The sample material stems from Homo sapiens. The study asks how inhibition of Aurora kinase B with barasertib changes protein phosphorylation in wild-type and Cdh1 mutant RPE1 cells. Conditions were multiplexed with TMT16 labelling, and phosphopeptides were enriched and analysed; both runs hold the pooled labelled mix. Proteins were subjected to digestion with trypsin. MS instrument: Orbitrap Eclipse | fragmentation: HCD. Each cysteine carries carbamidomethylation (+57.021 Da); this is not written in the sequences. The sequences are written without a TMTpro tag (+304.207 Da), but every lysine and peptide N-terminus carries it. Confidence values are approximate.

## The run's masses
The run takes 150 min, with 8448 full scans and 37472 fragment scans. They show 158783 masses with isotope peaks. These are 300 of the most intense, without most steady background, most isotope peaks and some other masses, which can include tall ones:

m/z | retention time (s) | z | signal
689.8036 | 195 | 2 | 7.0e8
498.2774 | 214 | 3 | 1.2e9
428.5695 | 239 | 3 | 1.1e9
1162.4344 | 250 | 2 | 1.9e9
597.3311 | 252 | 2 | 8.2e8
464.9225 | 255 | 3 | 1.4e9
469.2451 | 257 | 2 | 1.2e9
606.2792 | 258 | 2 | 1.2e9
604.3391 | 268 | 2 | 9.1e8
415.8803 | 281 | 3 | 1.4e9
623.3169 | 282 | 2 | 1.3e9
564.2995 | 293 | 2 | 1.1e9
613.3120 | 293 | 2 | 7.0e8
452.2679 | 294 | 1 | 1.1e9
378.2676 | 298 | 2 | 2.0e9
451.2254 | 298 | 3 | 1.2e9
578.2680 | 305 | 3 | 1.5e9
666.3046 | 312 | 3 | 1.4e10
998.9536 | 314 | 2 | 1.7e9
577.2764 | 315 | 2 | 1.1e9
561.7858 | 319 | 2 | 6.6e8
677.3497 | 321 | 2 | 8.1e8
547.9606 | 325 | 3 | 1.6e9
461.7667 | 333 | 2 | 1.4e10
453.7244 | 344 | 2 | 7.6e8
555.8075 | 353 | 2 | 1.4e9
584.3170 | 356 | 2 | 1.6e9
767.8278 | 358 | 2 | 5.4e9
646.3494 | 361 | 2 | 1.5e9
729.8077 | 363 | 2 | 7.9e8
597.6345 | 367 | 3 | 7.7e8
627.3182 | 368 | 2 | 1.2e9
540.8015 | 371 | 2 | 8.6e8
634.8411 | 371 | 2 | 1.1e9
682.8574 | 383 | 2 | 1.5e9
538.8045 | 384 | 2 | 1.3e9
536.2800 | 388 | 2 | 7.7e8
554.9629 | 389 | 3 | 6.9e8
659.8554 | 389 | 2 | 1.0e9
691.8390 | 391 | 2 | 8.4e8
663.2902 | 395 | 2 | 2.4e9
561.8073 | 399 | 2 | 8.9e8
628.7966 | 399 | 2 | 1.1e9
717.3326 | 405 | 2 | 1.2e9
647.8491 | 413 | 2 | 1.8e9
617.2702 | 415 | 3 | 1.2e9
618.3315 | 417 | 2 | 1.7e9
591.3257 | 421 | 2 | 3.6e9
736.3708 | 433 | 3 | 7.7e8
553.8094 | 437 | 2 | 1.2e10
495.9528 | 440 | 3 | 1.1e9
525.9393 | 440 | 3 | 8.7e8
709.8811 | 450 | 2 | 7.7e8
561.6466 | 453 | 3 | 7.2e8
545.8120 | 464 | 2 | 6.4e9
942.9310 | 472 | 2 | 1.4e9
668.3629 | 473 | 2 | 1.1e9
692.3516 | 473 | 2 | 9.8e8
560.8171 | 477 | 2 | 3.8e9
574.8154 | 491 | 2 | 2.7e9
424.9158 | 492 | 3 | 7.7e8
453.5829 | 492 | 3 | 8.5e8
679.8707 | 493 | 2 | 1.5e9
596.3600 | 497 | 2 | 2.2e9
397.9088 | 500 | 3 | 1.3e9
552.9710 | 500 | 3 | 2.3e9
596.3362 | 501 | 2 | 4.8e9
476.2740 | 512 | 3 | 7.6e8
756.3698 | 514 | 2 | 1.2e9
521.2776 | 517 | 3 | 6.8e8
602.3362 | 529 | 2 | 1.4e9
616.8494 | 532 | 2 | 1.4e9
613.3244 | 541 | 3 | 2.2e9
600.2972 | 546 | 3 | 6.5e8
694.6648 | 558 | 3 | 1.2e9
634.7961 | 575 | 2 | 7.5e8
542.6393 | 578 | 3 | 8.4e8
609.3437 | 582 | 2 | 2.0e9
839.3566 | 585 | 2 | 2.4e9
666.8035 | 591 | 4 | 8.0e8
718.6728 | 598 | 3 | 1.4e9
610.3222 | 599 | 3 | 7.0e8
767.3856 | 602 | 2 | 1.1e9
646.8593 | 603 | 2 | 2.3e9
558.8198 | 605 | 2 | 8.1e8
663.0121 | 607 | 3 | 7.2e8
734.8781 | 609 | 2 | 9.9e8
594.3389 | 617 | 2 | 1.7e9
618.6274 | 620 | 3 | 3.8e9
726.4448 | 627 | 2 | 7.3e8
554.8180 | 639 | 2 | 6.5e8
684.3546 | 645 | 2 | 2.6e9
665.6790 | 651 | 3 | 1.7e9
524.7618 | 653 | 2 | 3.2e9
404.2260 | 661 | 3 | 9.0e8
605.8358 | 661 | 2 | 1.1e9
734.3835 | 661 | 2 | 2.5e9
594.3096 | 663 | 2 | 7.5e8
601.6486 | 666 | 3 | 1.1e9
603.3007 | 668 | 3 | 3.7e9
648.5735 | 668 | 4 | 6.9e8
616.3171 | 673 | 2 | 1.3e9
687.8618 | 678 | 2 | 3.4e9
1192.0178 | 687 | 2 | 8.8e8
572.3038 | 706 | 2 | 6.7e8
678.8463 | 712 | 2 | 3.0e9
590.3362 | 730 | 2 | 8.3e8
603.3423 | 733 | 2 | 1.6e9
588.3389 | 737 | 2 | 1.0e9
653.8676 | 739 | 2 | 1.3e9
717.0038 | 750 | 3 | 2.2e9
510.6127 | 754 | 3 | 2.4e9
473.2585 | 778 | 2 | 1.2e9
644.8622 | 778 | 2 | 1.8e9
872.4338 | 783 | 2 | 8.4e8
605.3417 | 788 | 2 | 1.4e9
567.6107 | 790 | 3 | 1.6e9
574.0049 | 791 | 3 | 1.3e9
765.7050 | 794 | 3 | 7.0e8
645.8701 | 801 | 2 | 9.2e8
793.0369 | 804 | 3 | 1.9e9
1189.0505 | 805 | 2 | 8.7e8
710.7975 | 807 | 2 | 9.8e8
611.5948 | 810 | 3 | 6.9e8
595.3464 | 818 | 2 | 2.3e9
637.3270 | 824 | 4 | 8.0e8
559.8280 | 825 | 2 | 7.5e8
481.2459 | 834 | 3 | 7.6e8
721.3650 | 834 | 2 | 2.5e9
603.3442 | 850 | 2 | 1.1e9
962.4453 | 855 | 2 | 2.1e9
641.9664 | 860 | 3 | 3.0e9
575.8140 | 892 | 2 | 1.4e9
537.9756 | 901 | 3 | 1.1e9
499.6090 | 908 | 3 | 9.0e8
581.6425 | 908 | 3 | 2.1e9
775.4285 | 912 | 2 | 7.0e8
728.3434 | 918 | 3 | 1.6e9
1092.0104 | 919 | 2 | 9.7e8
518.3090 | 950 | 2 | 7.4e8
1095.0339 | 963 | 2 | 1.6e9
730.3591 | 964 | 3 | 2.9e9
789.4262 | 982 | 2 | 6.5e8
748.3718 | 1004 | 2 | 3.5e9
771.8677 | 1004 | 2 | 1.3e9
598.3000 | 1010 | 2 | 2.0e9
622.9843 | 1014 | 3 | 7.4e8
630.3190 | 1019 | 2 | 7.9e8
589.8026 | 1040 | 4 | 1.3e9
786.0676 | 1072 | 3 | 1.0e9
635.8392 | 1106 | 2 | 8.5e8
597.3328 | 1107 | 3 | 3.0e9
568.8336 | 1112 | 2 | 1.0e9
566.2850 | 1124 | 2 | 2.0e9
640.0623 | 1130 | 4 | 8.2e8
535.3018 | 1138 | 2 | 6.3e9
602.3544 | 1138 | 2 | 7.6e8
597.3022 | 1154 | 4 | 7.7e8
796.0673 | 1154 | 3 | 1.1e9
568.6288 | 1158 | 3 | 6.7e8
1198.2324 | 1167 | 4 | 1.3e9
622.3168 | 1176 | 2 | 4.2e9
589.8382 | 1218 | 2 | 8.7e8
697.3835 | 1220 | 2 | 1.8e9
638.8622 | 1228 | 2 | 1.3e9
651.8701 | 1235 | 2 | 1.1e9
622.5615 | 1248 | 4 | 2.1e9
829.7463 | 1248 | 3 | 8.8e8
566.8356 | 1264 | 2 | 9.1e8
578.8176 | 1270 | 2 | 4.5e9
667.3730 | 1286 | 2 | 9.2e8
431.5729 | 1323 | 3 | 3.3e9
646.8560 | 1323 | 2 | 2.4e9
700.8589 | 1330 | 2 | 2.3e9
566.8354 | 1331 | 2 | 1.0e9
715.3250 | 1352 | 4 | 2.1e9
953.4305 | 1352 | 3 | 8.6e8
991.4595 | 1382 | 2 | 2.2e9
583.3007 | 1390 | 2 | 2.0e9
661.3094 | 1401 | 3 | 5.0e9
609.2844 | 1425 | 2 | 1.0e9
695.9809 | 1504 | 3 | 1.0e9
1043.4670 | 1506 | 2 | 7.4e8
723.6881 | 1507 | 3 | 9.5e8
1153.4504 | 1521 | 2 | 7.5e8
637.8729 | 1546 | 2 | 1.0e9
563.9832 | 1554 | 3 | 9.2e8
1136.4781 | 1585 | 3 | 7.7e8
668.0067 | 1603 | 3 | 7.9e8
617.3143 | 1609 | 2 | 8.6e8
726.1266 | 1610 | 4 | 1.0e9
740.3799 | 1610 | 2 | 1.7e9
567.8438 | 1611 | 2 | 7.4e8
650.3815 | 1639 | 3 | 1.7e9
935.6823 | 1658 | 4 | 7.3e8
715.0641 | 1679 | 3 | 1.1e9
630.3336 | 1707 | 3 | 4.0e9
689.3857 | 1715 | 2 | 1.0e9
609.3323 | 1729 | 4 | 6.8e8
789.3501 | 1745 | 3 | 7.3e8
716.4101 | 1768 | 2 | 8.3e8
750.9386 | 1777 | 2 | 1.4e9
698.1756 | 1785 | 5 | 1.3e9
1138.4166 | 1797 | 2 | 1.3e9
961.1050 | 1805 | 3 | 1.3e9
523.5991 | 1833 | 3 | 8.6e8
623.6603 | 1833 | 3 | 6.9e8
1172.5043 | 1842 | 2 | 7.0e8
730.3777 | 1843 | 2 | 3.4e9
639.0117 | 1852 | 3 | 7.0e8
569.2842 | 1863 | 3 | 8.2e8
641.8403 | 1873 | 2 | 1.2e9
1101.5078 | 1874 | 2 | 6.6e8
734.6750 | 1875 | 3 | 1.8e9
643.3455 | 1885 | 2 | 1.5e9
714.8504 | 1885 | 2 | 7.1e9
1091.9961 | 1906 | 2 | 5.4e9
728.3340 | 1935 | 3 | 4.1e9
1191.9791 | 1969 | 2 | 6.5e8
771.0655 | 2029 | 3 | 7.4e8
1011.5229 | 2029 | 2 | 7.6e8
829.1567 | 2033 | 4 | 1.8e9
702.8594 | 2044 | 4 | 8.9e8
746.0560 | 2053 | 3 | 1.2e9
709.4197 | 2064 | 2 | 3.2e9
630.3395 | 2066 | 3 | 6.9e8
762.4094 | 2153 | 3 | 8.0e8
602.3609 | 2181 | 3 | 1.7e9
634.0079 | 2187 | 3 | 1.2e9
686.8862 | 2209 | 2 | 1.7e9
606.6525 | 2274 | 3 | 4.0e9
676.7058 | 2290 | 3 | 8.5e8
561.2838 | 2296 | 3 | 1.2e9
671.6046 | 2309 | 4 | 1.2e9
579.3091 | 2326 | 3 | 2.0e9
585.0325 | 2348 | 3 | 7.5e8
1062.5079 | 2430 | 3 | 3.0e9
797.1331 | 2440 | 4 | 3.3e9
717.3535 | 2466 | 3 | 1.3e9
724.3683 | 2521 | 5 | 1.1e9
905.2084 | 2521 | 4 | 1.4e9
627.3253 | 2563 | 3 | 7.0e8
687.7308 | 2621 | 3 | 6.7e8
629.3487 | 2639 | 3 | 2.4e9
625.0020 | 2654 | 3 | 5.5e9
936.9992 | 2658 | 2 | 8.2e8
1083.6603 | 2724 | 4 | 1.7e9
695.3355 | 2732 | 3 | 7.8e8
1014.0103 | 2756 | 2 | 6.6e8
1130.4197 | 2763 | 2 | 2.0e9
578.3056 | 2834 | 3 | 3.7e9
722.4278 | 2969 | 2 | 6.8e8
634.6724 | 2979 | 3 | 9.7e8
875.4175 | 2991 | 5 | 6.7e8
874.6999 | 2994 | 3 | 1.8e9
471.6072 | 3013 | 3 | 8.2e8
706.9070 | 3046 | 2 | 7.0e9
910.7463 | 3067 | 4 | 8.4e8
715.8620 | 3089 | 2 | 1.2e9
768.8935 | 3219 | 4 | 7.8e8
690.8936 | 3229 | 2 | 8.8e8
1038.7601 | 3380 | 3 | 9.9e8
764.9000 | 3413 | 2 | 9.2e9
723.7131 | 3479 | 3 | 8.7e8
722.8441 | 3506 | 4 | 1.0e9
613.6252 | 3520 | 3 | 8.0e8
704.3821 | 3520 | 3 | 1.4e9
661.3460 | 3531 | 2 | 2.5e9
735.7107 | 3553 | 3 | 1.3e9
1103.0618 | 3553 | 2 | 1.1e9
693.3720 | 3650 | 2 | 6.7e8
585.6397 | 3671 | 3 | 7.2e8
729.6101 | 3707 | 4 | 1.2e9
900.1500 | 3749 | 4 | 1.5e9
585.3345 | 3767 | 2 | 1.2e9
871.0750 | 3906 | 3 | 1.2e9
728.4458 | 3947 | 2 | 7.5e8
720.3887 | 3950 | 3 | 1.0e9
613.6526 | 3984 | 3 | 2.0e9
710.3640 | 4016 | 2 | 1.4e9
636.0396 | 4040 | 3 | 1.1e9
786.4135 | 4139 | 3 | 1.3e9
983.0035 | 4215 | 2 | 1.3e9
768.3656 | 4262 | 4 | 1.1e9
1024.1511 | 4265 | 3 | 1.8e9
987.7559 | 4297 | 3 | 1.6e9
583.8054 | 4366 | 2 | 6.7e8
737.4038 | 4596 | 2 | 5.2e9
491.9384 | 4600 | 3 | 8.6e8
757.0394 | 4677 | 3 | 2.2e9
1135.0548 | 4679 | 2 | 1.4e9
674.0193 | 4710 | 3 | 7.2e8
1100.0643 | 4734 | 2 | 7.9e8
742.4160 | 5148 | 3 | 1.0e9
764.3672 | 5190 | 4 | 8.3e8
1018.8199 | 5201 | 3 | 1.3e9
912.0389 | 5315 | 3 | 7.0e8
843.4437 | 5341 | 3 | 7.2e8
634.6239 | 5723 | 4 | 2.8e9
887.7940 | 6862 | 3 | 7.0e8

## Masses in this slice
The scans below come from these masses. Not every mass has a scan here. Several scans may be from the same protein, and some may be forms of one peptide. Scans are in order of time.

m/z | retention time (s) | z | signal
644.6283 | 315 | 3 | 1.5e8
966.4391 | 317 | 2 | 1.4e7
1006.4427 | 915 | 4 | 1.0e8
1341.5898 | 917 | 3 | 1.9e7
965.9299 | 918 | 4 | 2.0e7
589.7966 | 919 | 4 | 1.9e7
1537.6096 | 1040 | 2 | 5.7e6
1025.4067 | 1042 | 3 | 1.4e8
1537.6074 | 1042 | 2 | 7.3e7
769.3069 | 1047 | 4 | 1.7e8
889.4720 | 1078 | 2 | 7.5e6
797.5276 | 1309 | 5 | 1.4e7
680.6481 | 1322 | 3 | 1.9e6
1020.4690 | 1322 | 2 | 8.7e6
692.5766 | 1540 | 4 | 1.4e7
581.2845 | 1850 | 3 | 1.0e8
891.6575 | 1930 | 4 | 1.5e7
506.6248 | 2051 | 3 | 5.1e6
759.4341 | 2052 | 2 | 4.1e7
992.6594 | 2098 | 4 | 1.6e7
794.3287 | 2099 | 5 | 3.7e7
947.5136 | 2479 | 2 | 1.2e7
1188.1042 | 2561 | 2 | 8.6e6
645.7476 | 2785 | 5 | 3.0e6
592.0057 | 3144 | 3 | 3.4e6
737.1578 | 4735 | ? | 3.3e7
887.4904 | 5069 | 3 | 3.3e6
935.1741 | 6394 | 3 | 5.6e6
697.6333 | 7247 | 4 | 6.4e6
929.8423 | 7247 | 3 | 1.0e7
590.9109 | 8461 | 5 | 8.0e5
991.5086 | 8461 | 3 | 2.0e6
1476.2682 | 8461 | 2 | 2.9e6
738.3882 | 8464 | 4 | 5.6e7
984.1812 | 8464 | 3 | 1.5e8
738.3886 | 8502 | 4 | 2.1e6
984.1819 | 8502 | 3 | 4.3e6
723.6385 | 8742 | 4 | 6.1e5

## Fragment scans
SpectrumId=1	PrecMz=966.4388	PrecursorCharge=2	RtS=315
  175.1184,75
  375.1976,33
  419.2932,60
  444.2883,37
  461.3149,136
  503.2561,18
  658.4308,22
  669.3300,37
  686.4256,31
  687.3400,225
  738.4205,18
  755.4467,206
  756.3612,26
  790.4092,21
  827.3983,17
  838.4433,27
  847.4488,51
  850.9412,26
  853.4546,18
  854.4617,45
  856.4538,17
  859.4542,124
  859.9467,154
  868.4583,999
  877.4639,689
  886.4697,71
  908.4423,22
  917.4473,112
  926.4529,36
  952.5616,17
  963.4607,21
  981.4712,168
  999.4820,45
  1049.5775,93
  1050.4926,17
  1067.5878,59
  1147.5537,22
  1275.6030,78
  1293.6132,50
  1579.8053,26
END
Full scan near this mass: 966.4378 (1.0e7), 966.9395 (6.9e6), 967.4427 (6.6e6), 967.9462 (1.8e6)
Interpretation: RPQS[Phospho]PGAS[Phospho]PSQAER (highly likely); else RPQS[Phospho]PGASPS[Phospho]QAER (less likely)
From: Msx2-interacting protein (SPEN, Q96T58)
Interpreted peaks (best match): 175.1184 y1, 375.1976 y3, 461.3149 b1, 503.2561 y4, 658.4308 a3, 669.3300 y6-H2O, 686.4256 b3, 687.3400 y6, 755.4467 b4-H3PO4, 756.3612 y7-H3PO4, 827.3983 y8-H3PO4, 917.4473 prec-H3PO4^2, 981.4712 y10-H3PO4, 1147.5537 b8-H3PO4

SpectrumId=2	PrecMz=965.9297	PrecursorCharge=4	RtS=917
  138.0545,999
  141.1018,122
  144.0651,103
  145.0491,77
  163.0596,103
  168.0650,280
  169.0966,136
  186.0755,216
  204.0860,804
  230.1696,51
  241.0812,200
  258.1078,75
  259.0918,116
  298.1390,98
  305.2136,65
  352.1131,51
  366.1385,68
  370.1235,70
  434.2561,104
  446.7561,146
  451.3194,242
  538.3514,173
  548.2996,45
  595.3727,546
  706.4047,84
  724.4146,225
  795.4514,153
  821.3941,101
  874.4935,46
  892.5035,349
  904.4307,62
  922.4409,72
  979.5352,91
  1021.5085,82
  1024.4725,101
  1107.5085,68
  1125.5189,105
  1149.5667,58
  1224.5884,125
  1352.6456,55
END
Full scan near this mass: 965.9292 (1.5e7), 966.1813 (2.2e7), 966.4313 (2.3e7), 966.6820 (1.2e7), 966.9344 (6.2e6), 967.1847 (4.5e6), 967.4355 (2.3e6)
Interpretation: no reliable match

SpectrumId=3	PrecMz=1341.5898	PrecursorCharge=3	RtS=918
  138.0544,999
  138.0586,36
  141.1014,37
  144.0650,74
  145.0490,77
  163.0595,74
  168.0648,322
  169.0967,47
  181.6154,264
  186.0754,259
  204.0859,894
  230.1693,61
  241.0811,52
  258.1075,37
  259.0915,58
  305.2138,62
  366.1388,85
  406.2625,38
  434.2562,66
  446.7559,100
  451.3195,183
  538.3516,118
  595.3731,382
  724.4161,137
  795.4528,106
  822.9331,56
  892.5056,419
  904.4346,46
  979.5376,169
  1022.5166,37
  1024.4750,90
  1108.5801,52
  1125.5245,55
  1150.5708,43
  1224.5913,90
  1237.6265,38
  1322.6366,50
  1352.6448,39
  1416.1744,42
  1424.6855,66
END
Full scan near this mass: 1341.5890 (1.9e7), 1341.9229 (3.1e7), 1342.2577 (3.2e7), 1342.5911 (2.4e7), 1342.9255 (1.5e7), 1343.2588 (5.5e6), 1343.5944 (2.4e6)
Interpretation: EN[Glycan:HexNAc2Hex6]GTDTVQEEEESPAEGSK (highly likely)
From: Hypoxia up-regulated protein 1 (HYOU1, Q9Y4L1)
Interpreted peaks: 138.0544 ox HexNAc fragment, 141.1014 int. PA-CO, 144.0650 ox HexNAc fragment, 168.0648 ox HexNAc-2H2O, 169.0967 int. PA, 186.0754 ox HexNAc-H2O, 204.0859 ox HexNAc, 241.0811 int. EE-H2O, 258.1075 int. QE, 259.0915 int. EE, 305.2138 cleaved tag, 366.1388 ox HexHexNAc, 406.2625 a1, 434.2562 b1, 446.7559 y6^2, 451.3195 y1, 538.3516 y2, 595.3731 y3, 724.4161 y4, 795.4528 y5, 892.5056 y6, 904.4346 b6-H2O, 979.5376 y7, 1108.5801 y8, 1125.5245 Y4^3, 1237.6265 y9, 1322.6366 Y0^2

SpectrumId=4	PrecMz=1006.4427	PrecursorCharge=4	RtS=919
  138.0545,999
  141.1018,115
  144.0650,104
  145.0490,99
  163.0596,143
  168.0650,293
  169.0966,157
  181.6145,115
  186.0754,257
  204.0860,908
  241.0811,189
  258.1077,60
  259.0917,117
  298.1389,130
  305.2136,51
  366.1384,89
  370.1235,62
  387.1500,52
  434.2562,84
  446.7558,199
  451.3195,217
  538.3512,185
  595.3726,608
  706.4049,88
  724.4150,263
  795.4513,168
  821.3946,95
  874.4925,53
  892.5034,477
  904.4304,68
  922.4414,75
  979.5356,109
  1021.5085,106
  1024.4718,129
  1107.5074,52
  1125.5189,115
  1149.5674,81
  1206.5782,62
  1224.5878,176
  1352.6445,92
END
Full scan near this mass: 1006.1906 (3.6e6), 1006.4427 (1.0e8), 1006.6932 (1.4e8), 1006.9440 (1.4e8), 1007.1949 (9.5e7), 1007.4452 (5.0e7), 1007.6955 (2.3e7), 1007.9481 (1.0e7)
Interpretation: unknown

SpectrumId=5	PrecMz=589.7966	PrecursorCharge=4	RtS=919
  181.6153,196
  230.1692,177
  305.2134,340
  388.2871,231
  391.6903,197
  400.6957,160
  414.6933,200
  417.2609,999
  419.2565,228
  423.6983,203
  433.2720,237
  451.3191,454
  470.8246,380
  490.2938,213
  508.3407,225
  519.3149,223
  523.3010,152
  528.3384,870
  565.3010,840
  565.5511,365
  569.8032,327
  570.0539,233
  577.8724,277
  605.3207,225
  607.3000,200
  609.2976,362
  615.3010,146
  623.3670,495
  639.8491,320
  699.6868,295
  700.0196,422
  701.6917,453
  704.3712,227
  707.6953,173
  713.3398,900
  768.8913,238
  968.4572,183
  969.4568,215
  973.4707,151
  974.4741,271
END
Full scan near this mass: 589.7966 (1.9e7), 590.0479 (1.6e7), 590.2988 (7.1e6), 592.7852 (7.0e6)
Interpretation: NYCSLRDET[Phospho]PERK (highly likely)
From: Msx2-interacting protein (SPEN, Q96T58)
Interpreted peaks: 305.2134 cleaved tag, 417.2609 y4^2, 419.2565 b1, 451.3191 y1, 523.3010 y6-H3PO4^2, 565.3010 prec-H3PO4^4, 565.5511 prec-H3PO4^4 M+1, 607.3000 b7^2, 713.3398 b9-H3PO4^2, 969.4568 y12^2

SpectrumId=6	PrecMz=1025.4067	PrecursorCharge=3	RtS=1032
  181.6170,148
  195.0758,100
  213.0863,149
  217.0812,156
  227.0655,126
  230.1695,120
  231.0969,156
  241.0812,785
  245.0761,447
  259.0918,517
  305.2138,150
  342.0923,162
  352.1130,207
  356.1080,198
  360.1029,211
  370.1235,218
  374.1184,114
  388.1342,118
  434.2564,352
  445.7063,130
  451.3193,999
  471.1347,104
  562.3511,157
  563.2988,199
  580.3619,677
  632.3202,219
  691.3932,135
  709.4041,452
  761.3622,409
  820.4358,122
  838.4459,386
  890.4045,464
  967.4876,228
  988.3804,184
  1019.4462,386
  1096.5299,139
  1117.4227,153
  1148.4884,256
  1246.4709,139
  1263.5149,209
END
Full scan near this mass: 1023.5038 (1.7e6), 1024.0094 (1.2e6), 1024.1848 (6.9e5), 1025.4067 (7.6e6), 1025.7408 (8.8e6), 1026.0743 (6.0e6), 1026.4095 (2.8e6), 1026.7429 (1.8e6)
Interpretation: EES[Phospho]EEEEDEDDEEEEEEEK (almost certain)
From: Protein DEK (DEK, P35659)
Interpreted peaks: 217.0812 int. ED-CO, 227.0655 int. ED-H2O, 231.0969 int. EE-CO, 241.0812 int. EE-H2O, 245.0761 int. ED, 259.0918 int. EE, 305.2138 cleaved tag, 342.0923 int. DED-H2O, 356.1080 int. EED-H2O, 360.1029 int. DED, 370.1235 int. EEE-H2O, 374.1184 int. EED, 388.1342 int. EEE, 434.2564 b1, 451.3193 y1, 562.3511 y2-H2O, 563.2988 b2, 580.3619 y2, 632.3202 b3-H3PO4, 691.3932 y3-H2O, 709.4041 y3, 761.3622 b4-H3PO4, 820.4358 y4-H2O, 838.4459 y4, 890.4045 b5-H3PO4, 967.4876 y5, 988.3804 b5, 1019.4462 b6-H3PO4, 1096.5299 y6, 1117.4227 b6, 1148.4884 b7-H3PO4, 1246.4709 b7, 1263.5149 b8-H3PO4

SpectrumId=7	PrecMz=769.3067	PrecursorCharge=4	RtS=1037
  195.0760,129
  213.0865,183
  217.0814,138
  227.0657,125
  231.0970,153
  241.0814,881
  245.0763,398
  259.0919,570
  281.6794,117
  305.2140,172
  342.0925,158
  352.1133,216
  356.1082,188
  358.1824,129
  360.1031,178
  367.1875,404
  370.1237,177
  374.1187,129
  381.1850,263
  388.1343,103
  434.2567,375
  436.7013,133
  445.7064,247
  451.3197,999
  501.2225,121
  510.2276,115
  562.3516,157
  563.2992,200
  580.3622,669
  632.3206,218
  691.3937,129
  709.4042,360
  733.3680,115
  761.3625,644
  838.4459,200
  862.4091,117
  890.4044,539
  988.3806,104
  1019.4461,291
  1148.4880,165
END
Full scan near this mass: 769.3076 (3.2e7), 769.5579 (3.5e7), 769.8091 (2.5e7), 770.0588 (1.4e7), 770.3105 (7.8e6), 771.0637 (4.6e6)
The same neutral mass as scan 6, in a different charge state and at about the same time. Shared peaks include that scan's b1, b2, b5, y1, y2, y3 and y4.
Interpretation: EES[Phospho]EEEEDEDDEEEEEEEK (almost certain)
From: Protein DEK (DEK, P35659)
Interpreted peaks: 217.0814 int. ED-CO, 227.0657 int. ED-H2O, 231.0970 int. EE-CO, 241.0814 int. EE-H2O, 245.0763 int. ED, 259.0919 int. EE, 281.6794 y2-H2O^2, 305.2140 cleaved tag, 342.0925 int. DED-H2O, 356.1082 int. EED-H2O, 360.1031 int. DED, 370.1237 int. EEE-H2O, 374.1187 int. EED, 388.1343 int. EEE, 434.2567 b1, 451.3197 y1, 562.3516 y2-H2O, 563.2992 b2, 580.3622 y2, 632.3206 b3-H3PO4, 691.3937 y3-H2O, 709.4042 y3, 761.3625 b4-H3PO4, 838.4459 y4, 890.4044 b5-H3PO4, 988.3806 b5, 1019.4461 b6-H3PO4, 1148.4880 b7-H3PO4

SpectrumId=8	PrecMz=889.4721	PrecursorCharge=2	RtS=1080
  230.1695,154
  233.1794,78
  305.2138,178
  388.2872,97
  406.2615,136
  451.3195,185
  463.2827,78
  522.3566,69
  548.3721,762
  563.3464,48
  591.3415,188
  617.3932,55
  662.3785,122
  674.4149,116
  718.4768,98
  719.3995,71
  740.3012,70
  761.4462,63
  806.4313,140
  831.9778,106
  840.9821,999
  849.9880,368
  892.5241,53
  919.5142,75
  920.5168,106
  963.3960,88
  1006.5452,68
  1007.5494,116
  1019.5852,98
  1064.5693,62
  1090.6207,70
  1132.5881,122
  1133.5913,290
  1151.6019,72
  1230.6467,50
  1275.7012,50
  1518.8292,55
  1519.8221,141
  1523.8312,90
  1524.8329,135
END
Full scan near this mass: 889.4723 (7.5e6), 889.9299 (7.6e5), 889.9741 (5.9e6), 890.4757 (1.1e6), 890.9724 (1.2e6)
Interpretation: unidentified

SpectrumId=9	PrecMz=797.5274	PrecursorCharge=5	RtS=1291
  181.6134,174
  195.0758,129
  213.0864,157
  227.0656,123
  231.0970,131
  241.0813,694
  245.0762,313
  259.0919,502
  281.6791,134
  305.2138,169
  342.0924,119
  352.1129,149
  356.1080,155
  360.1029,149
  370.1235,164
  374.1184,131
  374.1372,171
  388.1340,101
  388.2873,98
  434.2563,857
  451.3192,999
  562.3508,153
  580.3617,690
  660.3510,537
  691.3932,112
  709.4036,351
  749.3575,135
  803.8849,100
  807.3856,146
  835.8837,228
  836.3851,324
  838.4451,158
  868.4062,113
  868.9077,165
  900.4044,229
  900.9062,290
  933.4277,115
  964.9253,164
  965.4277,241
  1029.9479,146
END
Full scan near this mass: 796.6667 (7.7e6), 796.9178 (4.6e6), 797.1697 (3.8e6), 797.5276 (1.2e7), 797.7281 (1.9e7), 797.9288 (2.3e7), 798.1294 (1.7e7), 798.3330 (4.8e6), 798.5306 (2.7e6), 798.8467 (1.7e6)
Against scan 6, this peptide measures about 909.40 Da heavier. Recurring here: scan 6's b1, y1, y2, y3 and y4.
Interpretation: EPEM[Oxidation]PGPREES[Phospho]EEEEDEDDEEEEEEEK (highly likely)
From: Protein DEK (DEK, P35659)
Interpreted peaks: 227.0656 int. ED-H2O, 231.0970 int. EE-CO, 241.0813 int. EE-H2O, 245.0762 int. ED, 259.0919 int. EE, 281.6791 y2-H2O^2, 305.2138 cleaved tag, 342.0924 int. DED-H2O, 356.1080 int. EED-H2O, 360.1029 int. DED, 370.1235 int. EEE-H2O, 374.1184 int. EED, 374.1372 int. PEM[Oxidation], 388.1340 int. EEE, 434.2563 b1, 451.3192 y1, 562.3508 y2-H2O, 580.3617 y2, 660.3510 b3, 691.3932 y3-H2O, 709.4036 y3, 807.3856 b4, 835.8837 b12-H3PO4^2, 836.3851 b12-H3PO4^2 M+1, 838.4451 y4, 900.4044 b13-H3PO4^2, 900.9062 b13-H3PO4^2 M+1, 964.9253 b14-H3PO4^2, 965.4277 b14-H3PO4^2 M+1

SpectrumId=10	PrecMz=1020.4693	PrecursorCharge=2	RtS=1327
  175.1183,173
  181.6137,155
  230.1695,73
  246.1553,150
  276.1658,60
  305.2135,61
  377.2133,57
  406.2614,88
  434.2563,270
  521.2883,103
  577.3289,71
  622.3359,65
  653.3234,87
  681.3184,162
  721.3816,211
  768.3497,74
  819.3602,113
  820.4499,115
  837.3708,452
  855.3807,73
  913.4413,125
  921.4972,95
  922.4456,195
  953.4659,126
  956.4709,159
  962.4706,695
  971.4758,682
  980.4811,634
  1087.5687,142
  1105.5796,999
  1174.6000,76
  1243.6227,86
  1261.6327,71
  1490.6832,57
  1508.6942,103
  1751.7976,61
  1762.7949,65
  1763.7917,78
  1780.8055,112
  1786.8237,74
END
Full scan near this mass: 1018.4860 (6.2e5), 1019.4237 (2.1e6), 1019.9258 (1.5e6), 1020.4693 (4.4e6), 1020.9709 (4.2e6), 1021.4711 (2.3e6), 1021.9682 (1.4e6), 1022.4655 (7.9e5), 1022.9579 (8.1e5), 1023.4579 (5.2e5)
Interpretation: ESCSS[Phospho]PSTVGSSLTTR (more likely than not); else ESCSSPS[Phospho]TVGSSLTTR (less likely)
From: BRCA2-interacting transcriptional repressor EMSY (EMSY, Q7Z589)
Interpreted peaks (best match): 175.1183 y1, 276.1658 y2, 305.2135 cleaved tag, 377.2133 y3, 406.2614 a1, 434.2563 b1, 521.2883 b2, 577.3289 y5, 653.3234 a3, 681.3184 b3, 721.3816 y7, 768.3497 b4, 820.4499 y8, 837.3708 b5-H3PO4, 921.4972 y9, 971.4758 prec-H3PO4^2, 1087.5687 y11-H2O, 1105.5796 y11, 1174.6000 y12-H3PO4, 1261.6327 y13-H3PO4, 1508.6942 y15-H3PO4

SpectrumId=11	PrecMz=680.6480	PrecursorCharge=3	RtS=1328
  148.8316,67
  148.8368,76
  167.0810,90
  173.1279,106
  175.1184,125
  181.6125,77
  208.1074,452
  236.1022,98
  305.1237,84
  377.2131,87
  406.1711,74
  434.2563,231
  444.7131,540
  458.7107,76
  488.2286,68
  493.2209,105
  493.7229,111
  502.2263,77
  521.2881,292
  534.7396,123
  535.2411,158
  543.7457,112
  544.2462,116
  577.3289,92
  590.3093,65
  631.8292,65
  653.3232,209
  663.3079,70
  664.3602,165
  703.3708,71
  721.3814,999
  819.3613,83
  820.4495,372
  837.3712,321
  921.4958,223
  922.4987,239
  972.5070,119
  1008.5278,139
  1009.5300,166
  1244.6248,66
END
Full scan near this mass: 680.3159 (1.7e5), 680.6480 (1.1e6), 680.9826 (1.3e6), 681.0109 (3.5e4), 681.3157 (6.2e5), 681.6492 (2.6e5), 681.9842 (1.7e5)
Interpretation: ESCSS[Phospho]PSTVGSSLTTR (more likely than not); else ESCS[Phospho]SPSTVGSSLTTR (less likely)
From: BRCA2-interacting transcriptional repressor EMSY (EMSY, Q7Z589)
Interpreted peaks (best match): 175.1184 y1, 377.2131 y3, 434.2563 b1, 521.2881 b2, 577.3289 y5, 653.3232 a3, 663.3079 b3-H2O, 664.3602 y6, 703.3708 y7-H2O, 721.3814 y7, 820.4495 y8, 837.3712 b5-H3PO4, 921.4958 y9, 922.4987 y9 M+1, 1008.5278 y10, 1009.5300 y10 M+1

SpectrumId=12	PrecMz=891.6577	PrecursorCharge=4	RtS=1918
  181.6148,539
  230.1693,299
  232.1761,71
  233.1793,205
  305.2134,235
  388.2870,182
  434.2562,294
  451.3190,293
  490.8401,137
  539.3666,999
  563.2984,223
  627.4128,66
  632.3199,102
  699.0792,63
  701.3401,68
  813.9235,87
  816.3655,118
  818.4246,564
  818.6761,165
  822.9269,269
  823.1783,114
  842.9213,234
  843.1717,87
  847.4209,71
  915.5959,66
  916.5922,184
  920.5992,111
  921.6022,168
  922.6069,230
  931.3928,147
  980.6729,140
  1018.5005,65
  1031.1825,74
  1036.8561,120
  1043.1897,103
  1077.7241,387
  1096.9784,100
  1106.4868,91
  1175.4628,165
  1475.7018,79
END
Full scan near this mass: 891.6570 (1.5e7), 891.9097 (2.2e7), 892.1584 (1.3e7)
Interpretation: EES[Phospho]S[Phospho]DDEDKES[Phospho]EEEPPKK (highly likely)
From: Protein DEK (DEK, P35659)
Interpreted peaks: 305.2134 cleaved tag, 434.2562 b1, 451.3190 y1, 490.8401 y3^2, 539.3666 y4^2, 563.2984 b2, 627.4128 int. PPK, 632.3199 b3-H3PO4, 980.6729 y3, 1077.7241 y4

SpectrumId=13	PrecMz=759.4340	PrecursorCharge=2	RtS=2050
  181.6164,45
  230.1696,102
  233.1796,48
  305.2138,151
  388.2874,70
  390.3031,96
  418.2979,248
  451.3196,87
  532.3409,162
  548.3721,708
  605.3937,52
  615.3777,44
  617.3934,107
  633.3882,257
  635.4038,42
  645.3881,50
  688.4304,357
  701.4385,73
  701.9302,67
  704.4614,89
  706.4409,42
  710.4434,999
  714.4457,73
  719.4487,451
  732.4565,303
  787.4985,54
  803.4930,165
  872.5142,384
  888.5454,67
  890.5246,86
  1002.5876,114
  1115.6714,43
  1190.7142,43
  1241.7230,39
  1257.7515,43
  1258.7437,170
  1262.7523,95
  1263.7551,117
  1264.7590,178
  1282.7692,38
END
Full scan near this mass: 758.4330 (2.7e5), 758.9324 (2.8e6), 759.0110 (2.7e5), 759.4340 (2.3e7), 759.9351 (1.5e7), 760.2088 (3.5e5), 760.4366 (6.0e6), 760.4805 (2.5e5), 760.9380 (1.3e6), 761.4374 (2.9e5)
Interpretation: LNTVAS[Phospho]PK (almost certain)
From: Msx2-interacting protein (SPEN, Q96T58)
Interpreted peaks: 305.2138 cleaved tag, 390.3031 a1, 418.2979 b1, 451.3196 y1, 532.3409 b2, 548.3721 y2, 605.3937 a3, 615.3777 b3-H2O, 617.3934 y3-H3PO4, 633.3882 b3, 688.4304 y4-H3PO4, 704.4614 a4, 710.4434 prec-H3PO4^2, 714.4457 b4-H2O, 732.4565 b4, 787.4985 y5-H3PO4, 803.4930 b5, 872.5142 b6-H3PO4, 888.5454 y6-H3PO4, 1002.5876 y7-H3PO4

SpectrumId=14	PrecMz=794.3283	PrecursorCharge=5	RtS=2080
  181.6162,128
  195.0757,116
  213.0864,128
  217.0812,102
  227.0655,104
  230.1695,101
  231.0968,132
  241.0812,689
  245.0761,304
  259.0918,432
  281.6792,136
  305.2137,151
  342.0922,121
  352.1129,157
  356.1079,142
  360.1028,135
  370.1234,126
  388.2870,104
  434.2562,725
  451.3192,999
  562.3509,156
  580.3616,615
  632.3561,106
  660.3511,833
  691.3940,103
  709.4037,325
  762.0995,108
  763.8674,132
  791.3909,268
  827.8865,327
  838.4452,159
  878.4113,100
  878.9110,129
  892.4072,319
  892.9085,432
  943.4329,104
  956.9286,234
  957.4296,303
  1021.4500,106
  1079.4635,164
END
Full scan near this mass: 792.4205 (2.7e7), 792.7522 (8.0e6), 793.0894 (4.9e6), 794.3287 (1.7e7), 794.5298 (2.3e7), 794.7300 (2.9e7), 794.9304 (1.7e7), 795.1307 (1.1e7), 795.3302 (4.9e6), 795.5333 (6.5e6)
Against scan 9, the neutral mass is about 16.00 Da lighter. The peaks in common include that scan's b1, b3, y1, y2, y3 and y4. Moved by the same mass: that scan's b4 to 791.3909.
Interpretation: EPEMPGPREES[Phospho]EEEEDEDDEEEEEEEK (highly likely)
From: Protein DEK (DEK, P35659)
Interpreted peaks: 217.0812 int. ED-CO, 227.0655 int. ED-H2O, 231.0968 int. EE-CO, 241.0812 int. EE-H2O, 245.0761 int. ED, 259.0918 int. EE, 281.6792 y2-H2O^2, 305.2137 cleaved tag, 342.0922 int. DED-H2O, 360.1028 int. DED, 434.2562 b1, 451.3192 y1, 562.3509 y2-H2O, 580.3616 y2, 632.3561 a3, 660.3511 b3, 691.3940 y3-H2O, 709.4037 y3, 791.3909 b4, 827.8865 b12-H3PO4^2, 838.4452 y4, 892.4072 b13-H3PO4^2, 892.9085 b13-H3PO4^2 M+1, 956.9286 b14-H3PO4^2, 957.4296 b14-H3PO4^2 M+1, 1021.4500 b15-H3PO4^2

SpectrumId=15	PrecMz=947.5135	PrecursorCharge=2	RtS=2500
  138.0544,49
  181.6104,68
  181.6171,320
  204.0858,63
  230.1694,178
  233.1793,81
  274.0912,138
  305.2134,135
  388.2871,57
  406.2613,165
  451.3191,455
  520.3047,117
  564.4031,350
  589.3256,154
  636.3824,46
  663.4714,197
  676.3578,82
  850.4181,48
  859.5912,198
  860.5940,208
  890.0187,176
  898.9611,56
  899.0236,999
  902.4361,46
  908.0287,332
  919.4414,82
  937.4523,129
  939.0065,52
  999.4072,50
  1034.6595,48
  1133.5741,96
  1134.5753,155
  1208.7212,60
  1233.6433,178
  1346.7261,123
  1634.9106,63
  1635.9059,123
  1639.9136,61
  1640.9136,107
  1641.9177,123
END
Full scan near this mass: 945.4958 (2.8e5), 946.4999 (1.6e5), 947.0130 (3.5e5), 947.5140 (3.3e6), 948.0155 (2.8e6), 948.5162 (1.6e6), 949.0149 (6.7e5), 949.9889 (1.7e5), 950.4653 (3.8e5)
Interpretation: TNS[Phospho]SSSSPVVLK (about even); else TNSSSSS[Phospho]PVVLK (less likely); else TNSS[Phospho]SSSPVVLK (less likely); else TNSSSS[Phospho]SPVVLK (less likely)
From: BRCA2-interacting transcriptional repressor EMSY (EMSY, Q7Z589)
Interpreted peaks (best match): 305.2134 cleaved tag, 406.2613 b1, 451.3191 y1, 520.3047 b2, 564.4031 y2, 589.3256 b3-H3PO4, 663.4714 y3, 676.3578 b4-H3PO4, 850.4181 b6-H3PO4, 859.5912 y5, 860.5940 y5 M+1, 937.4523 b7-H3PO4, 939.0065 prec-NH3^2, 1133.5741 b9-H3PO4

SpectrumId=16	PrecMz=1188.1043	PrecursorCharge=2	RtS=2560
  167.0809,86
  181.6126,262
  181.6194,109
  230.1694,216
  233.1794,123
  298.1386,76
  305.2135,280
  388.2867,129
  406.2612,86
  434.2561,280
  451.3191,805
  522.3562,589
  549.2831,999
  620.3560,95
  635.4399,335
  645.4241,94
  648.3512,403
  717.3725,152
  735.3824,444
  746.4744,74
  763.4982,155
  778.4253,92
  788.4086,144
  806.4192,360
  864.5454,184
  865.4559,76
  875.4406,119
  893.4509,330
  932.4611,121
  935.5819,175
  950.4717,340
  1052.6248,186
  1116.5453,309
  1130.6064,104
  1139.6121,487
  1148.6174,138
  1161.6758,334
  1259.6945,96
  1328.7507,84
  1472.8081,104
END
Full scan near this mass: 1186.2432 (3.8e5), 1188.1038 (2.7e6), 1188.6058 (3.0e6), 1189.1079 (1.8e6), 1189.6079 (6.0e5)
Interpretation: EDVSASGPS[Phospho]PEATQLAK (almost certain)
From: Msx2-interacting protein (SPEN, Q96T58)
Interpreted peaks: 298.1386 int. PEA, 305.2135 cleaved tag, 406.2612 a1, 434.2561 b1, 451.3191 y1, 522.3562 y2, 549.2831 b2, 620.3560 a3, 635.4399 y3, 648.3512 b3, 717.3725 b4-H2O, 735.3824 b4, 746.4744 y4-NH3, 763.4982 y4, 778.4253 a5, 788.4086 b5-H2O, 806.4192 b5, 864.5454 y5, 865.4559 a6, 875.4406 b6-H2O, 893.4509 b6, 932.4611 b7-H2O, 935.5819 y6, 950.4717 b7, 1116.5453 b9-H3PO4, 1161.6758 y8

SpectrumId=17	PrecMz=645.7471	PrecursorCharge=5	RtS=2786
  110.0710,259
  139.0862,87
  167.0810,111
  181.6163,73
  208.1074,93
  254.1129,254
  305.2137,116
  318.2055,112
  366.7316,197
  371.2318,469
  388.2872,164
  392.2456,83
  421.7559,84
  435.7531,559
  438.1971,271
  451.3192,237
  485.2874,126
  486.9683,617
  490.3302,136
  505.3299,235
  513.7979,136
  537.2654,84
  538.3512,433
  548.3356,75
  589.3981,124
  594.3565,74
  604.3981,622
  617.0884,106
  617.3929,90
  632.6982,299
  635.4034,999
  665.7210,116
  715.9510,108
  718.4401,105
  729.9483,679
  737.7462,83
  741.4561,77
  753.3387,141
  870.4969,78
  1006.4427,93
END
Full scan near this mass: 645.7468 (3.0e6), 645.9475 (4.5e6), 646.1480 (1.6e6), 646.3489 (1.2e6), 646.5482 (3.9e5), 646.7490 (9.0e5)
Interpretation: SLVHEVGKPPQDVTDDS[Phospho]PPSK (more likely than not); else SLVHEVGKPPQDVT[Phospho]DDSPPSK (less likely)
From: Msx2-interacting protein (SPEN, Q96T58)
Interpreted peaks (best match): 110.0710 imm(H), 305.2137 cleaved tag, 318.2055 y3^2, 366.7316 y4^2, 371.2318 b4^2, 392.2456 b1, 435.7531 b5^2, 438.1971 int. PPQD, 451.3192 y1, 485.2874 b6^2, 486.9683 b8^3, 490.3302 int. GK, 505.3299 b2, 513.7979 b7^2, 537.2654 int. PPQDV, 538.3512 y2, 589.3981 int. VGK, 594.3565 b11^3, 604.3981 b3, 617.3929 y3-H2O, 632.6982 b12^3, 635.4034 y3, 665.7210 b13^3, 718.4401 int. EVGK, 729.9483 b8^2, 737.7462 b15^3, 741.4561 b4, 870.4969 b5

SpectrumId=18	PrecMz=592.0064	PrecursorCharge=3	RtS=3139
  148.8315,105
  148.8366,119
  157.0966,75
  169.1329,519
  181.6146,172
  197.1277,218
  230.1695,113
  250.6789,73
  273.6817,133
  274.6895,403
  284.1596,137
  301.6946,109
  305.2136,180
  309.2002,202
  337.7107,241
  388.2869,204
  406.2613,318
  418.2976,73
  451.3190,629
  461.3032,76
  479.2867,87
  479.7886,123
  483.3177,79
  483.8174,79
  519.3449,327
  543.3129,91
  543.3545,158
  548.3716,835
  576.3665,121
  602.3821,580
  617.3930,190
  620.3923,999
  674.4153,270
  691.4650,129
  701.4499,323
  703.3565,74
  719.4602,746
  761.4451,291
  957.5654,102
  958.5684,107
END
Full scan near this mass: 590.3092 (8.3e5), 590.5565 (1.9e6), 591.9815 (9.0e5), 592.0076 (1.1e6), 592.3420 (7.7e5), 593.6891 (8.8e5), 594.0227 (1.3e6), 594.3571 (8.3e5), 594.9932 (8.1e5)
Interpretation: TITVPVSGS[Phospho]PK (almost certain)
From: BRCA2-interacting transcriptional repressor EMSY (EMSY, Q7Z589)
Interpreted peaks: 169.1329 int. VP-CO, 197.1277 int. VP, 274.6895 y2^2, 284.1596 int. PVS, 305.2136 cleaved tag, 309.2002 y3-H3PO4^2, 337.7107 y4-H3PO4^2, 406.2613 b1, 451.3190 y1, 479.2867 y7-H3PO4^2, 519.3449 b2, 548.3716 y2, 602.3821 b3-H2O, 617.3930 y3-H3PO4, 620.3923 b3, 674.4153 y4-H3PO4, 691.4650 a4, 701.4499 b4-H2O, 719.4602 b4, 761.4451 y5-H3PO4, 957.5654 y7-H3PO4, 958.5684 y7-H3PO4 M+1

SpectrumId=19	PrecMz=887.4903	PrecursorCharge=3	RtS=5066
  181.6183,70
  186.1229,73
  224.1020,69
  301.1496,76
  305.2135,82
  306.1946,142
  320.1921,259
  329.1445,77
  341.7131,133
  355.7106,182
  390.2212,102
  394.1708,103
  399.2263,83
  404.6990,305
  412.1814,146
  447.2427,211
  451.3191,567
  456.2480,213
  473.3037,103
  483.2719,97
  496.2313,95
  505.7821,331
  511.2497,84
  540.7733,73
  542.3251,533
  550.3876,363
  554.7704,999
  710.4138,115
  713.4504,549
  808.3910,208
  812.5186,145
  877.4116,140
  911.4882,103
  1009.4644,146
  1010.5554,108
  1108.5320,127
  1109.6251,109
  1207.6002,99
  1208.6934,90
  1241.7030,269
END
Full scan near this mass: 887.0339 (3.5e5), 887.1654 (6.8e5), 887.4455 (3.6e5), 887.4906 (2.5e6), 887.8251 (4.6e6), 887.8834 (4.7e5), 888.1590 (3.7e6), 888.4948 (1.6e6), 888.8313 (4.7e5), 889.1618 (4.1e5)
Interpretation: PAS[Phospho]PASNVVVLPSGSTVYVK (almost certain)
From: BRCA2-interacting transcriptional repressor EMSY (EMSY, Q7Z589)
Interpreted peaks: 301.1496 int. SNV, 305.2135 cleaved tag, 329.1445 int. PSGS, 451.3191 y1, 473.3037 b2, 542.3251 b3-H3PO4, 550.3876 y2, 710.4138 b5-H3PO4, 713.4504 y3, 808.3910 b5, 812.5186 y4, 877.4116 b6-H2O, 911.4882 b7-H3PO4, 1009.4644 b7, 1010.5554 b8-H3PO4, 1108.5320 b8, 1109.6251 b9-H3PO4, 1207.6002 b9, 1208.6934 b10-H3PO4, 1241.7030 y9

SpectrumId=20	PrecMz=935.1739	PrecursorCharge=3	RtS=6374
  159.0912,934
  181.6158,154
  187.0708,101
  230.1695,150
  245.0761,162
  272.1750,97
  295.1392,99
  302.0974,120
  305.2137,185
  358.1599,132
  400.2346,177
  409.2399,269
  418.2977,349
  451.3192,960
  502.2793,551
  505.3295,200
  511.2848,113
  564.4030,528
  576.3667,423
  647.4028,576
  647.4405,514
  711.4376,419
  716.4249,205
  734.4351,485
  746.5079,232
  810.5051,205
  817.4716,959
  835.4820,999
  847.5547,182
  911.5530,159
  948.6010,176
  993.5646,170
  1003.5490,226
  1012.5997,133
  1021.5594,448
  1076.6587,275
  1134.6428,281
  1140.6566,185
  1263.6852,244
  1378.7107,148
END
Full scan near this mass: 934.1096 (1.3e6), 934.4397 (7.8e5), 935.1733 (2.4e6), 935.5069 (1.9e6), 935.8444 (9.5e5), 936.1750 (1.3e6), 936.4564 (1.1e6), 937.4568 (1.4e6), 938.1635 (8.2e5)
Interpretation: LSAASTWLEDEGVGATTVM[Oxidation]LK (almost certain)
From: Hypoxia up-regulated protein 1 (HYOU1, Q9Y4L1)
Interpreted peaks: 159.0912 imm(W), 187.0708 int. EG, 245.0761 int. ED, 302.0974 int. DEG, 305.2137 cleaved tag, 358.1599 int. LED, 418.2977 b1, 451.3192 y1, 505.3295 b2, 564.4030 y2, 576.3667 b3, 647.4028 b4, 647.4405 y3-CH4SO, 711.4376 y3, 716.4249 b5-H2O, 734.4351 b5, 746.5079 y4-CH4SO, 810.5051 y4, 817.4716 b6-H2O, 835.4820 b6, 847.5547 y5-CH4SO, 911.5530 y5, 948.6010 y6-CH4SO, 993.5646 a7, 1003.5490 b7-H2O, 1012.5997 y6, 1021.5594 b7, 1076.6587 y8-CH4SO, 1134.6428 b8, 1140.6566 y8, 1263.6852 b9, 1378.7107 b10

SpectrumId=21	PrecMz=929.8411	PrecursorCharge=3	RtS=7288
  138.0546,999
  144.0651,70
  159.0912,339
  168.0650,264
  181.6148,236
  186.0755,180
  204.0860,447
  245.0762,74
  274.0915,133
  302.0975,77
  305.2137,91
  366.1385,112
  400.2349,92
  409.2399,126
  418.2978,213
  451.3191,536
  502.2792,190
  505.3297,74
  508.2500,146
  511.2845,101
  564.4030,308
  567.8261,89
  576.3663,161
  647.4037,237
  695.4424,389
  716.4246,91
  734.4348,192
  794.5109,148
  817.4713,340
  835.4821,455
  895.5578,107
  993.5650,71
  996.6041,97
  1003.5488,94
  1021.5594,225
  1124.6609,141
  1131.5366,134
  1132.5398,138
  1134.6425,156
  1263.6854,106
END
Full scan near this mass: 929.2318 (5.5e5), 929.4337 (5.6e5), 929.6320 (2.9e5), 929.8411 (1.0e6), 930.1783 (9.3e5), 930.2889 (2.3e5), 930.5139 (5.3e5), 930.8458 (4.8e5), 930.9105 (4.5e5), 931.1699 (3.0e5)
Relative to scan 20, the neutral mass is about 16.00 Da lighter. The peaks in common include that scan's b4, b5, b6, b7, b8, b9, y1 and y2. Moved by the same mass: scan 20's y3 to 695.4424, y4 to 794.5109, y5 to 895.5578, y6 to 996.6041, y8 to 1124.6609.
Interpretation: LSAASTWLEDEGVGATTVMLK (almost certain)
From: Hypoxia up-regulated protein 1 (HYOU1, Q9Y4L1)
Interpreted peaks: 159.0912 imm(W), 245.0762 int. ED, 302.0975 int. DEG, 305.2137 cleaved tag, 418.2978 b1, 451.3191 y1, 505.3297 b2, 564.4030 y2, 576.3663 b3, 647.4037 b4, 695.4424 y3, 716.4246 b5-H2O, 734.4348 b5, 794.5109 y4, 817.4713 b6-H2O, 835.4821 b6, 895.5578 y5, 993.5650 a7, 996.6041 y6, 1003.5488 b7-H2O, 1021.5594 b7, 1124.6609 y8, 1134.6425 b8, 1263.6854 b9

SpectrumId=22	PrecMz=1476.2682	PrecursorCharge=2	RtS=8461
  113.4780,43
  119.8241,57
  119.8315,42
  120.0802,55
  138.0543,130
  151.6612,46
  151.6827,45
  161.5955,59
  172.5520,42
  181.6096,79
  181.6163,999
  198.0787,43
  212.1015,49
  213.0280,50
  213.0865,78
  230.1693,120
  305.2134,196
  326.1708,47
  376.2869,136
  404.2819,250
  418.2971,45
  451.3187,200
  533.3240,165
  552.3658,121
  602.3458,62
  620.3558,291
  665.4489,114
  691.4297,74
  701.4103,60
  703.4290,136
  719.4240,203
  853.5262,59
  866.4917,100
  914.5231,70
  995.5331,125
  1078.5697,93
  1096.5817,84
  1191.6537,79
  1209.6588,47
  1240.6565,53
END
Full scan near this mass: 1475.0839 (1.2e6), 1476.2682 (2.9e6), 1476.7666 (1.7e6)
Interpretation: VESVFETLVEDSAEEESTLTK via the M+1 peak (almost certain)
From: Hypoxia up-regulated protein 1 (HYOU1, Q9Y4L1)
Interpreted peaks: 120.0802 imm(F), 305.2134 cleaved tag, 376.2869 a1, 404.2819 b1, 451.3187 y1, 533.3240 b2, 552.3658 y2, 602.3458 b3-H2O, 620.3558 b3, 665.4489 y3, 691.4297 a4, 701.4103 b4-H2O, 719.4240 b4, 853.5262 y5, 866.4917 b5, 995.5331 b6, 1078.5697 b7-H2O, 1096.5817 b7, 1191.6537 b8-H2O, 1209.6588 b8, 1240.6565 y8

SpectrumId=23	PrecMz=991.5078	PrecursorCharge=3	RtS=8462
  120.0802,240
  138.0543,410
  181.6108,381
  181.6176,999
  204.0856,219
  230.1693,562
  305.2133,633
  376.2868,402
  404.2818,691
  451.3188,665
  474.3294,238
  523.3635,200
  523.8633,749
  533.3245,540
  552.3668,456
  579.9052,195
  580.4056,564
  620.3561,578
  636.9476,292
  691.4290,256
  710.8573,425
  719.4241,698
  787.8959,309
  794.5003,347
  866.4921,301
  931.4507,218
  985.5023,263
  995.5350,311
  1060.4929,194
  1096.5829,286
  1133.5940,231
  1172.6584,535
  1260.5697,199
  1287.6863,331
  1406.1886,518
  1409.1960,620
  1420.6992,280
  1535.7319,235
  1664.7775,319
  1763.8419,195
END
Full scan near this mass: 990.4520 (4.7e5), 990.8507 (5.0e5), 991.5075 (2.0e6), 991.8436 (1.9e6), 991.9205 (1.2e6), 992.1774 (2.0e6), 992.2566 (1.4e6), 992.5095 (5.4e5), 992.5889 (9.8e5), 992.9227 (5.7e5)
Interpretation: VESVFETLVEDSAEEESTLTK with a sodium ion in place of a proton (+21.982 Da); the site is not settled (highly likely)
From: Hypoxia up-regulated protein 1 (HYOU1, Q9Y4L1)
Interpreted peaks: 120.0802 imm(F), 305.2133 cleaved tag, 376.2868 a1, 404.2818 b1, 451.3188 y1, 533.3245 b2, 552.3668 y2, 620.3561 b3, 691.4290 a4, 710.8573 y10^2, 719.4241 b4, 866.4921 b5, 985.5023 prec-H2O^3, 995.5350 b6, 1096.5829 b7, 1420.6992 y10, 1535.7319 y11, 1664.7775 y12, 1763.8419 y13

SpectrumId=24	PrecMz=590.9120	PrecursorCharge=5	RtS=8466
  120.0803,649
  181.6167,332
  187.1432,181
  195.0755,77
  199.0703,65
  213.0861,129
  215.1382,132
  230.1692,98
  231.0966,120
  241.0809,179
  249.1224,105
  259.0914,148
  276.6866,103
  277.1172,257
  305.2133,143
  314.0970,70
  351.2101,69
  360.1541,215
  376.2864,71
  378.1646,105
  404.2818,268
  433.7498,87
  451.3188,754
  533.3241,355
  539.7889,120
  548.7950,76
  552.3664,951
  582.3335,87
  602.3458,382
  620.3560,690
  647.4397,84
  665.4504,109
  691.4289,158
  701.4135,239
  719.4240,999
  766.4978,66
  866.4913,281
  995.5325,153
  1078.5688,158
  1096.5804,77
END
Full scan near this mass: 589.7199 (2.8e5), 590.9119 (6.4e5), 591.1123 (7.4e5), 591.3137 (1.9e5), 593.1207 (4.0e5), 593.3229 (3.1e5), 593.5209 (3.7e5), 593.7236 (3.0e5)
Compared with scan 23, the neutral mass is about 21.98 Da lighter. The peaks in common include that scan's b2, b3, b4, b5, b6, b7, y1 and y2.
Interpretation: VESVFETLVEDSAEEESTLTK (almost certain)
From: Hypoxia up-regulated protein 1 (HYOU1, Q9Y4L1)
Interpreted peaks: 120.0803 imm(F), 187.1432 int. TL-CO, 213.0861 int. ET-H2O, 215.1382 int. TL, 231.0966 int. ET, 241.0809 int. EE-H2O, 249.1224 int. FE-CO, 259.0914 int. EE, 276.6866 y2^2, 277.1172 int. FE, 305.2133 cleaved tag, 360.1541 int. FET-H2O, 376.2864 a1, 378.1646 int. FET, 404.2818 b1, 451.3188 y1, 533.3241 b2, 552.3664 y2, 602.3458 b3-H2O, 620.3560 b3, 647.4397 y3-H2O, 665.4504 y3, 691.4289 a4, 701.4135 b4-H2O, 719.4240 b4, 766.4978 y4, 866.4913 b5, 995.5325 b6, 1078.5688 b7-H2O, 1096.5804 b7

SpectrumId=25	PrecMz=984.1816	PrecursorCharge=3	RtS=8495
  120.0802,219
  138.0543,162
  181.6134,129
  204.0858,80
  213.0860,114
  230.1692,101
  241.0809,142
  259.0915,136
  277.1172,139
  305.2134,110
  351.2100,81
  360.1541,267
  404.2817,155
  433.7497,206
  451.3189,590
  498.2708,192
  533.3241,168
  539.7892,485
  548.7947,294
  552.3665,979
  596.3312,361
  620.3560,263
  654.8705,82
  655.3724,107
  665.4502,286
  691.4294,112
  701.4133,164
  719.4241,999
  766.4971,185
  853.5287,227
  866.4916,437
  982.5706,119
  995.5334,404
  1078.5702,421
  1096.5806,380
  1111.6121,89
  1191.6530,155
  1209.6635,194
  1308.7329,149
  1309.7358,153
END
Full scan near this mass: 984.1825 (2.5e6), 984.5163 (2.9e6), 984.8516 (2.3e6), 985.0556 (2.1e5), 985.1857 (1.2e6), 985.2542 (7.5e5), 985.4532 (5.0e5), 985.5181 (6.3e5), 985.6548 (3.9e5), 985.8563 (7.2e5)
Same neutral mass as scan 24, in a different charge state and at about the same time. Shared peaks include that scan's b4, b5, b6, b7, y1, y2, y3 and y4.
Interpretation: VESVFETLVEDSAEEESTLTK (almost certain)
From: Hypoxia up-regulated protein 1 (HYOU1, Q9Y4L1)
Interpreted peaks: 120.0802 imm(F), 241.0809 int. EE-H2O, 259.0915 int. EE, 277.1172 int. FE, 305.2134 cleaved tag, 404.2817 b1, 451.3189 y1, 533.3241 b2, 552.3665 y2, 620.3560 b3, 665.4502 y3, 691.4294 a4, 701.4133 b4-H2O, 719.4241 b4, 766.4971 y4, 853.5287 y5, 866.4916 b5, 982.5706 y6, 995.5334 b6, 1078.5702 b7-H2O, 1096.5806 b7, 1111.6121 y7, 1191.6530 b8-H2O, 1209.6635 b8, 1308.7329 b9, 1309.7358 b9 M+1

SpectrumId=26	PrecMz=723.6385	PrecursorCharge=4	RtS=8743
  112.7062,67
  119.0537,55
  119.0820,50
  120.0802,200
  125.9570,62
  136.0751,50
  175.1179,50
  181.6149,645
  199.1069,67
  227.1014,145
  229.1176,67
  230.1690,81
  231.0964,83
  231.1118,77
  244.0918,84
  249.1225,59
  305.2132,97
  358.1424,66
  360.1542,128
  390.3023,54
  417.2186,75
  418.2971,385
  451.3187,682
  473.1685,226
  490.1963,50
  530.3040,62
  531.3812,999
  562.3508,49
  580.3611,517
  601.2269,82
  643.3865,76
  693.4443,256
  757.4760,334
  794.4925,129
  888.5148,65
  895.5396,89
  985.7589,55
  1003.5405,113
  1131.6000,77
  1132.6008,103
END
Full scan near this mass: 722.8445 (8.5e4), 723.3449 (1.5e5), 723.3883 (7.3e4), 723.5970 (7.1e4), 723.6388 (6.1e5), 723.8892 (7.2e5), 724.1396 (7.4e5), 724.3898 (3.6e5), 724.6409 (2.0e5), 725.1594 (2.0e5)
Interpretation: LIPEMDQIFTEVEM[Oxidation]TTLEK (almost certain)
From: Hypoxia up-regulated protein 1 (HYOU1, Q9Y4L1)
Interpreted peaks: 120.0802 imm(F), 199.1069 int. PE-CO, 227.1014 int. PE, 229.1176 int. EV, 231.0964 int. TE, 231.1118 int. FT-H2O, 244.0918 int. DQ, 249.1225 int. FT, 305.2132 cleaved tag, 358.1424 int. PEM, 390.3023 a1, 418.2971 b1, 451.3187 y1, 473.1685 int. PEMD, 531.3812 b2, 562.3508 y2-H2O, 580.3611 y2, 601.2269 int. PEMDQ, 693.4443 y3, 757.4760 b4, 794.4925 y4, 888.5148 b5, 895.5396 y5, 1003.5405 b6, 1131.6000 b7, 1132.6008 b7 M+1

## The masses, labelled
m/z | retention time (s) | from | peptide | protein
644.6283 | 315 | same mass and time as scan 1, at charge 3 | RPQS[Phospho]PGAS[Phospho]PSQAER (site uncertain) | SPEN
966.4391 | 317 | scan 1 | RPQS[Phospho]PGAS[Phospho]PSQAER (site uncertain) | SPEN
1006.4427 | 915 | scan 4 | unknown | -
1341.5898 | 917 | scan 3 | EN[Glycan:HexNAc2Hex6]GTDTVQEEEESPAEGSK | HYOU1
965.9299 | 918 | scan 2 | unknown | -
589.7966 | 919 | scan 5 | NYCSLRDET[Phospho]PERK | SPEN
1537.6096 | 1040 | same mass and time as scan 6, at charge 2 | EES[Phospho]EEEEDEDDEEEEEEEK | DEK
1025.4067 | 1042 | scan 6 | EES[Phospho]EEEEDEDDEEEEEEEK | DEK
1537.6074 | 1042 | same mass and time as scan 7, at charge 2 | EES[Phospho]EEEEDEDDEEEEEEEK | DEK
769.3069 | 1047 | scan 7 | EES[Phospho]EEEEDEDDEEEEEEEK | DEK
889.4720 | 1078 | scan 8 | unknown | -
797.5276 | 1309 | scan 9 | EPEM[Oxidation]PGPREES[Phospho]EEEEDEDDEEEEEEEK | DEK
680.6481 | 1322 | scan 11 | ESCSS[Phospho]PSTVGSSLTTR (site uncertain) | EMSY
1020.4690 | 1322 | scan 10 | ESCSS[Phospho]PSTVGSSLTTR (site uncertain) | EMSY
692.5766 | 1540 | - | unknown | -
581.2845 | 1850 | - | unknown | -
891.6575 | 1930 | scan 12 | EES[Phospho]S[Phospho]DDEDKES[Phospho]EEEPPKK | DEK
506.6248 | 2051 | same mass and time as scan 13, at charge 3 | LNTVAS[Phospho]PK | SPEN
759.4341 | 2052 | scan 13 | LNTVAS[Phospho]PK | SPEN
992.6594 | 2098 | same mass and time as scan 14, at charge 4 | EPEMPGPREES[Phospho]EEEEDEDDEEEEEEEK | DEK
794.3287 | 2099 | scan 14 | EPEMPGPREES[Phospho]EEEEDEDDEEEEEEEK | DEK
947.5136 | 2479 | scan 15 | TNS[Phospho]SSSSPVVLK (site uncertain) | EMSY
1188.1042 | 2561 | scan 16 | EDVSASGPS[Phospho]PEATQLAK | SPEN
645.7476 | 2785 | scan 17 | SLVHEVGKPPQDVTDDS[Phospho]PPSK (site uncertain) | SPEN
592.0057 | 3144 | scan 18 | TITVPVSGS[Phospho]PK | EMSY
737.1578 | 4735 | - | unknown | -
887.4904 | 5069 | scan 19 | PAS[Phospho]PASNVVVLPSGSTVYVK | EMSY
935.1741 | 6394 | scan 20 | LSAASTWLEDEGVGATTVM[Oxidation]LK | HYOU1
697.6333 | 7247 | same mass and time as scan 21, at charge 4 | LSAASTWLEDEGVGATTVMLK | HYOU1
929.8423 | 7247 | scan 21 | LSAASTWLEDEGVGATTVMLK | HYOU1
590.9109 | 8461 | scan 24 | VESVFETLVEDSAEEESTLTK | HYOU1
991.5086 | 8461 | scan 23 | VESVFETLVEDSAEEESTLTK with a sodium ion in place of a proton (+21.982 Da); the site is not settled | HYOU1
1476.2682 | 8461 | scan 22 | VESVFETLVEDSAEEESTLTK via the M+1 peak | HYOU1
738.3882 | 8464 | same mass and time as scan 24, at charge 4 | VESVFETLVEDSAEEESTLTK | HYOU1
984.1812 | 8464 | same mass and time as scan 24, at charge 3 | VESVFETLVEDSAEEESTLTK | HYOU1
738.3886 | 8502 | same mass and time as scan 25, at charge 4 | VESVFETLVEDSAEEESTLTK | HYOU1
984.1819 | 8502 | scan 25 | VESVFETLVEDSAEEESTLTK | HYOU1
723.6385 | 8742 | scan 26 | LIPEMDQIFTEVEM[Oxidation]TTLEK | HYOU1

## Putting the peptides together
- Scans 1, 5, 13, 16 and 17: 5 peptides of Msx2-interacting protein (SPEN, Q96T58). These scans cover residues 733-746, 1057-1064, 1132-1144, 1206-1226 and 2151-2167 of its 3664 residues.
- Scans 3, 20, 21, 22, 23, 24, 25 and 26: 4 peptides of Hypoxia up-regulated protein 1 (HYOU1, Q9Y4L1). These scans cover residues 556-576, 595-613, 775-795 and 841-859 of its 999 residues.
- Scans 6, 7, 9, 12 and 14: 3 peptides of Protein DEK (DEK, P35659). These scans cover residues 22-48 and 241-258 of its 375 residues.
- Scans 10, 11, 15, 18 and 19: 4 peptides of BRCA2-interacting transcriptional repressor EMSY (EMSY, Q7Z589). These scans cover residues 171-190, 207-218, 230-240 and 1209-1224 of its 1322 residues.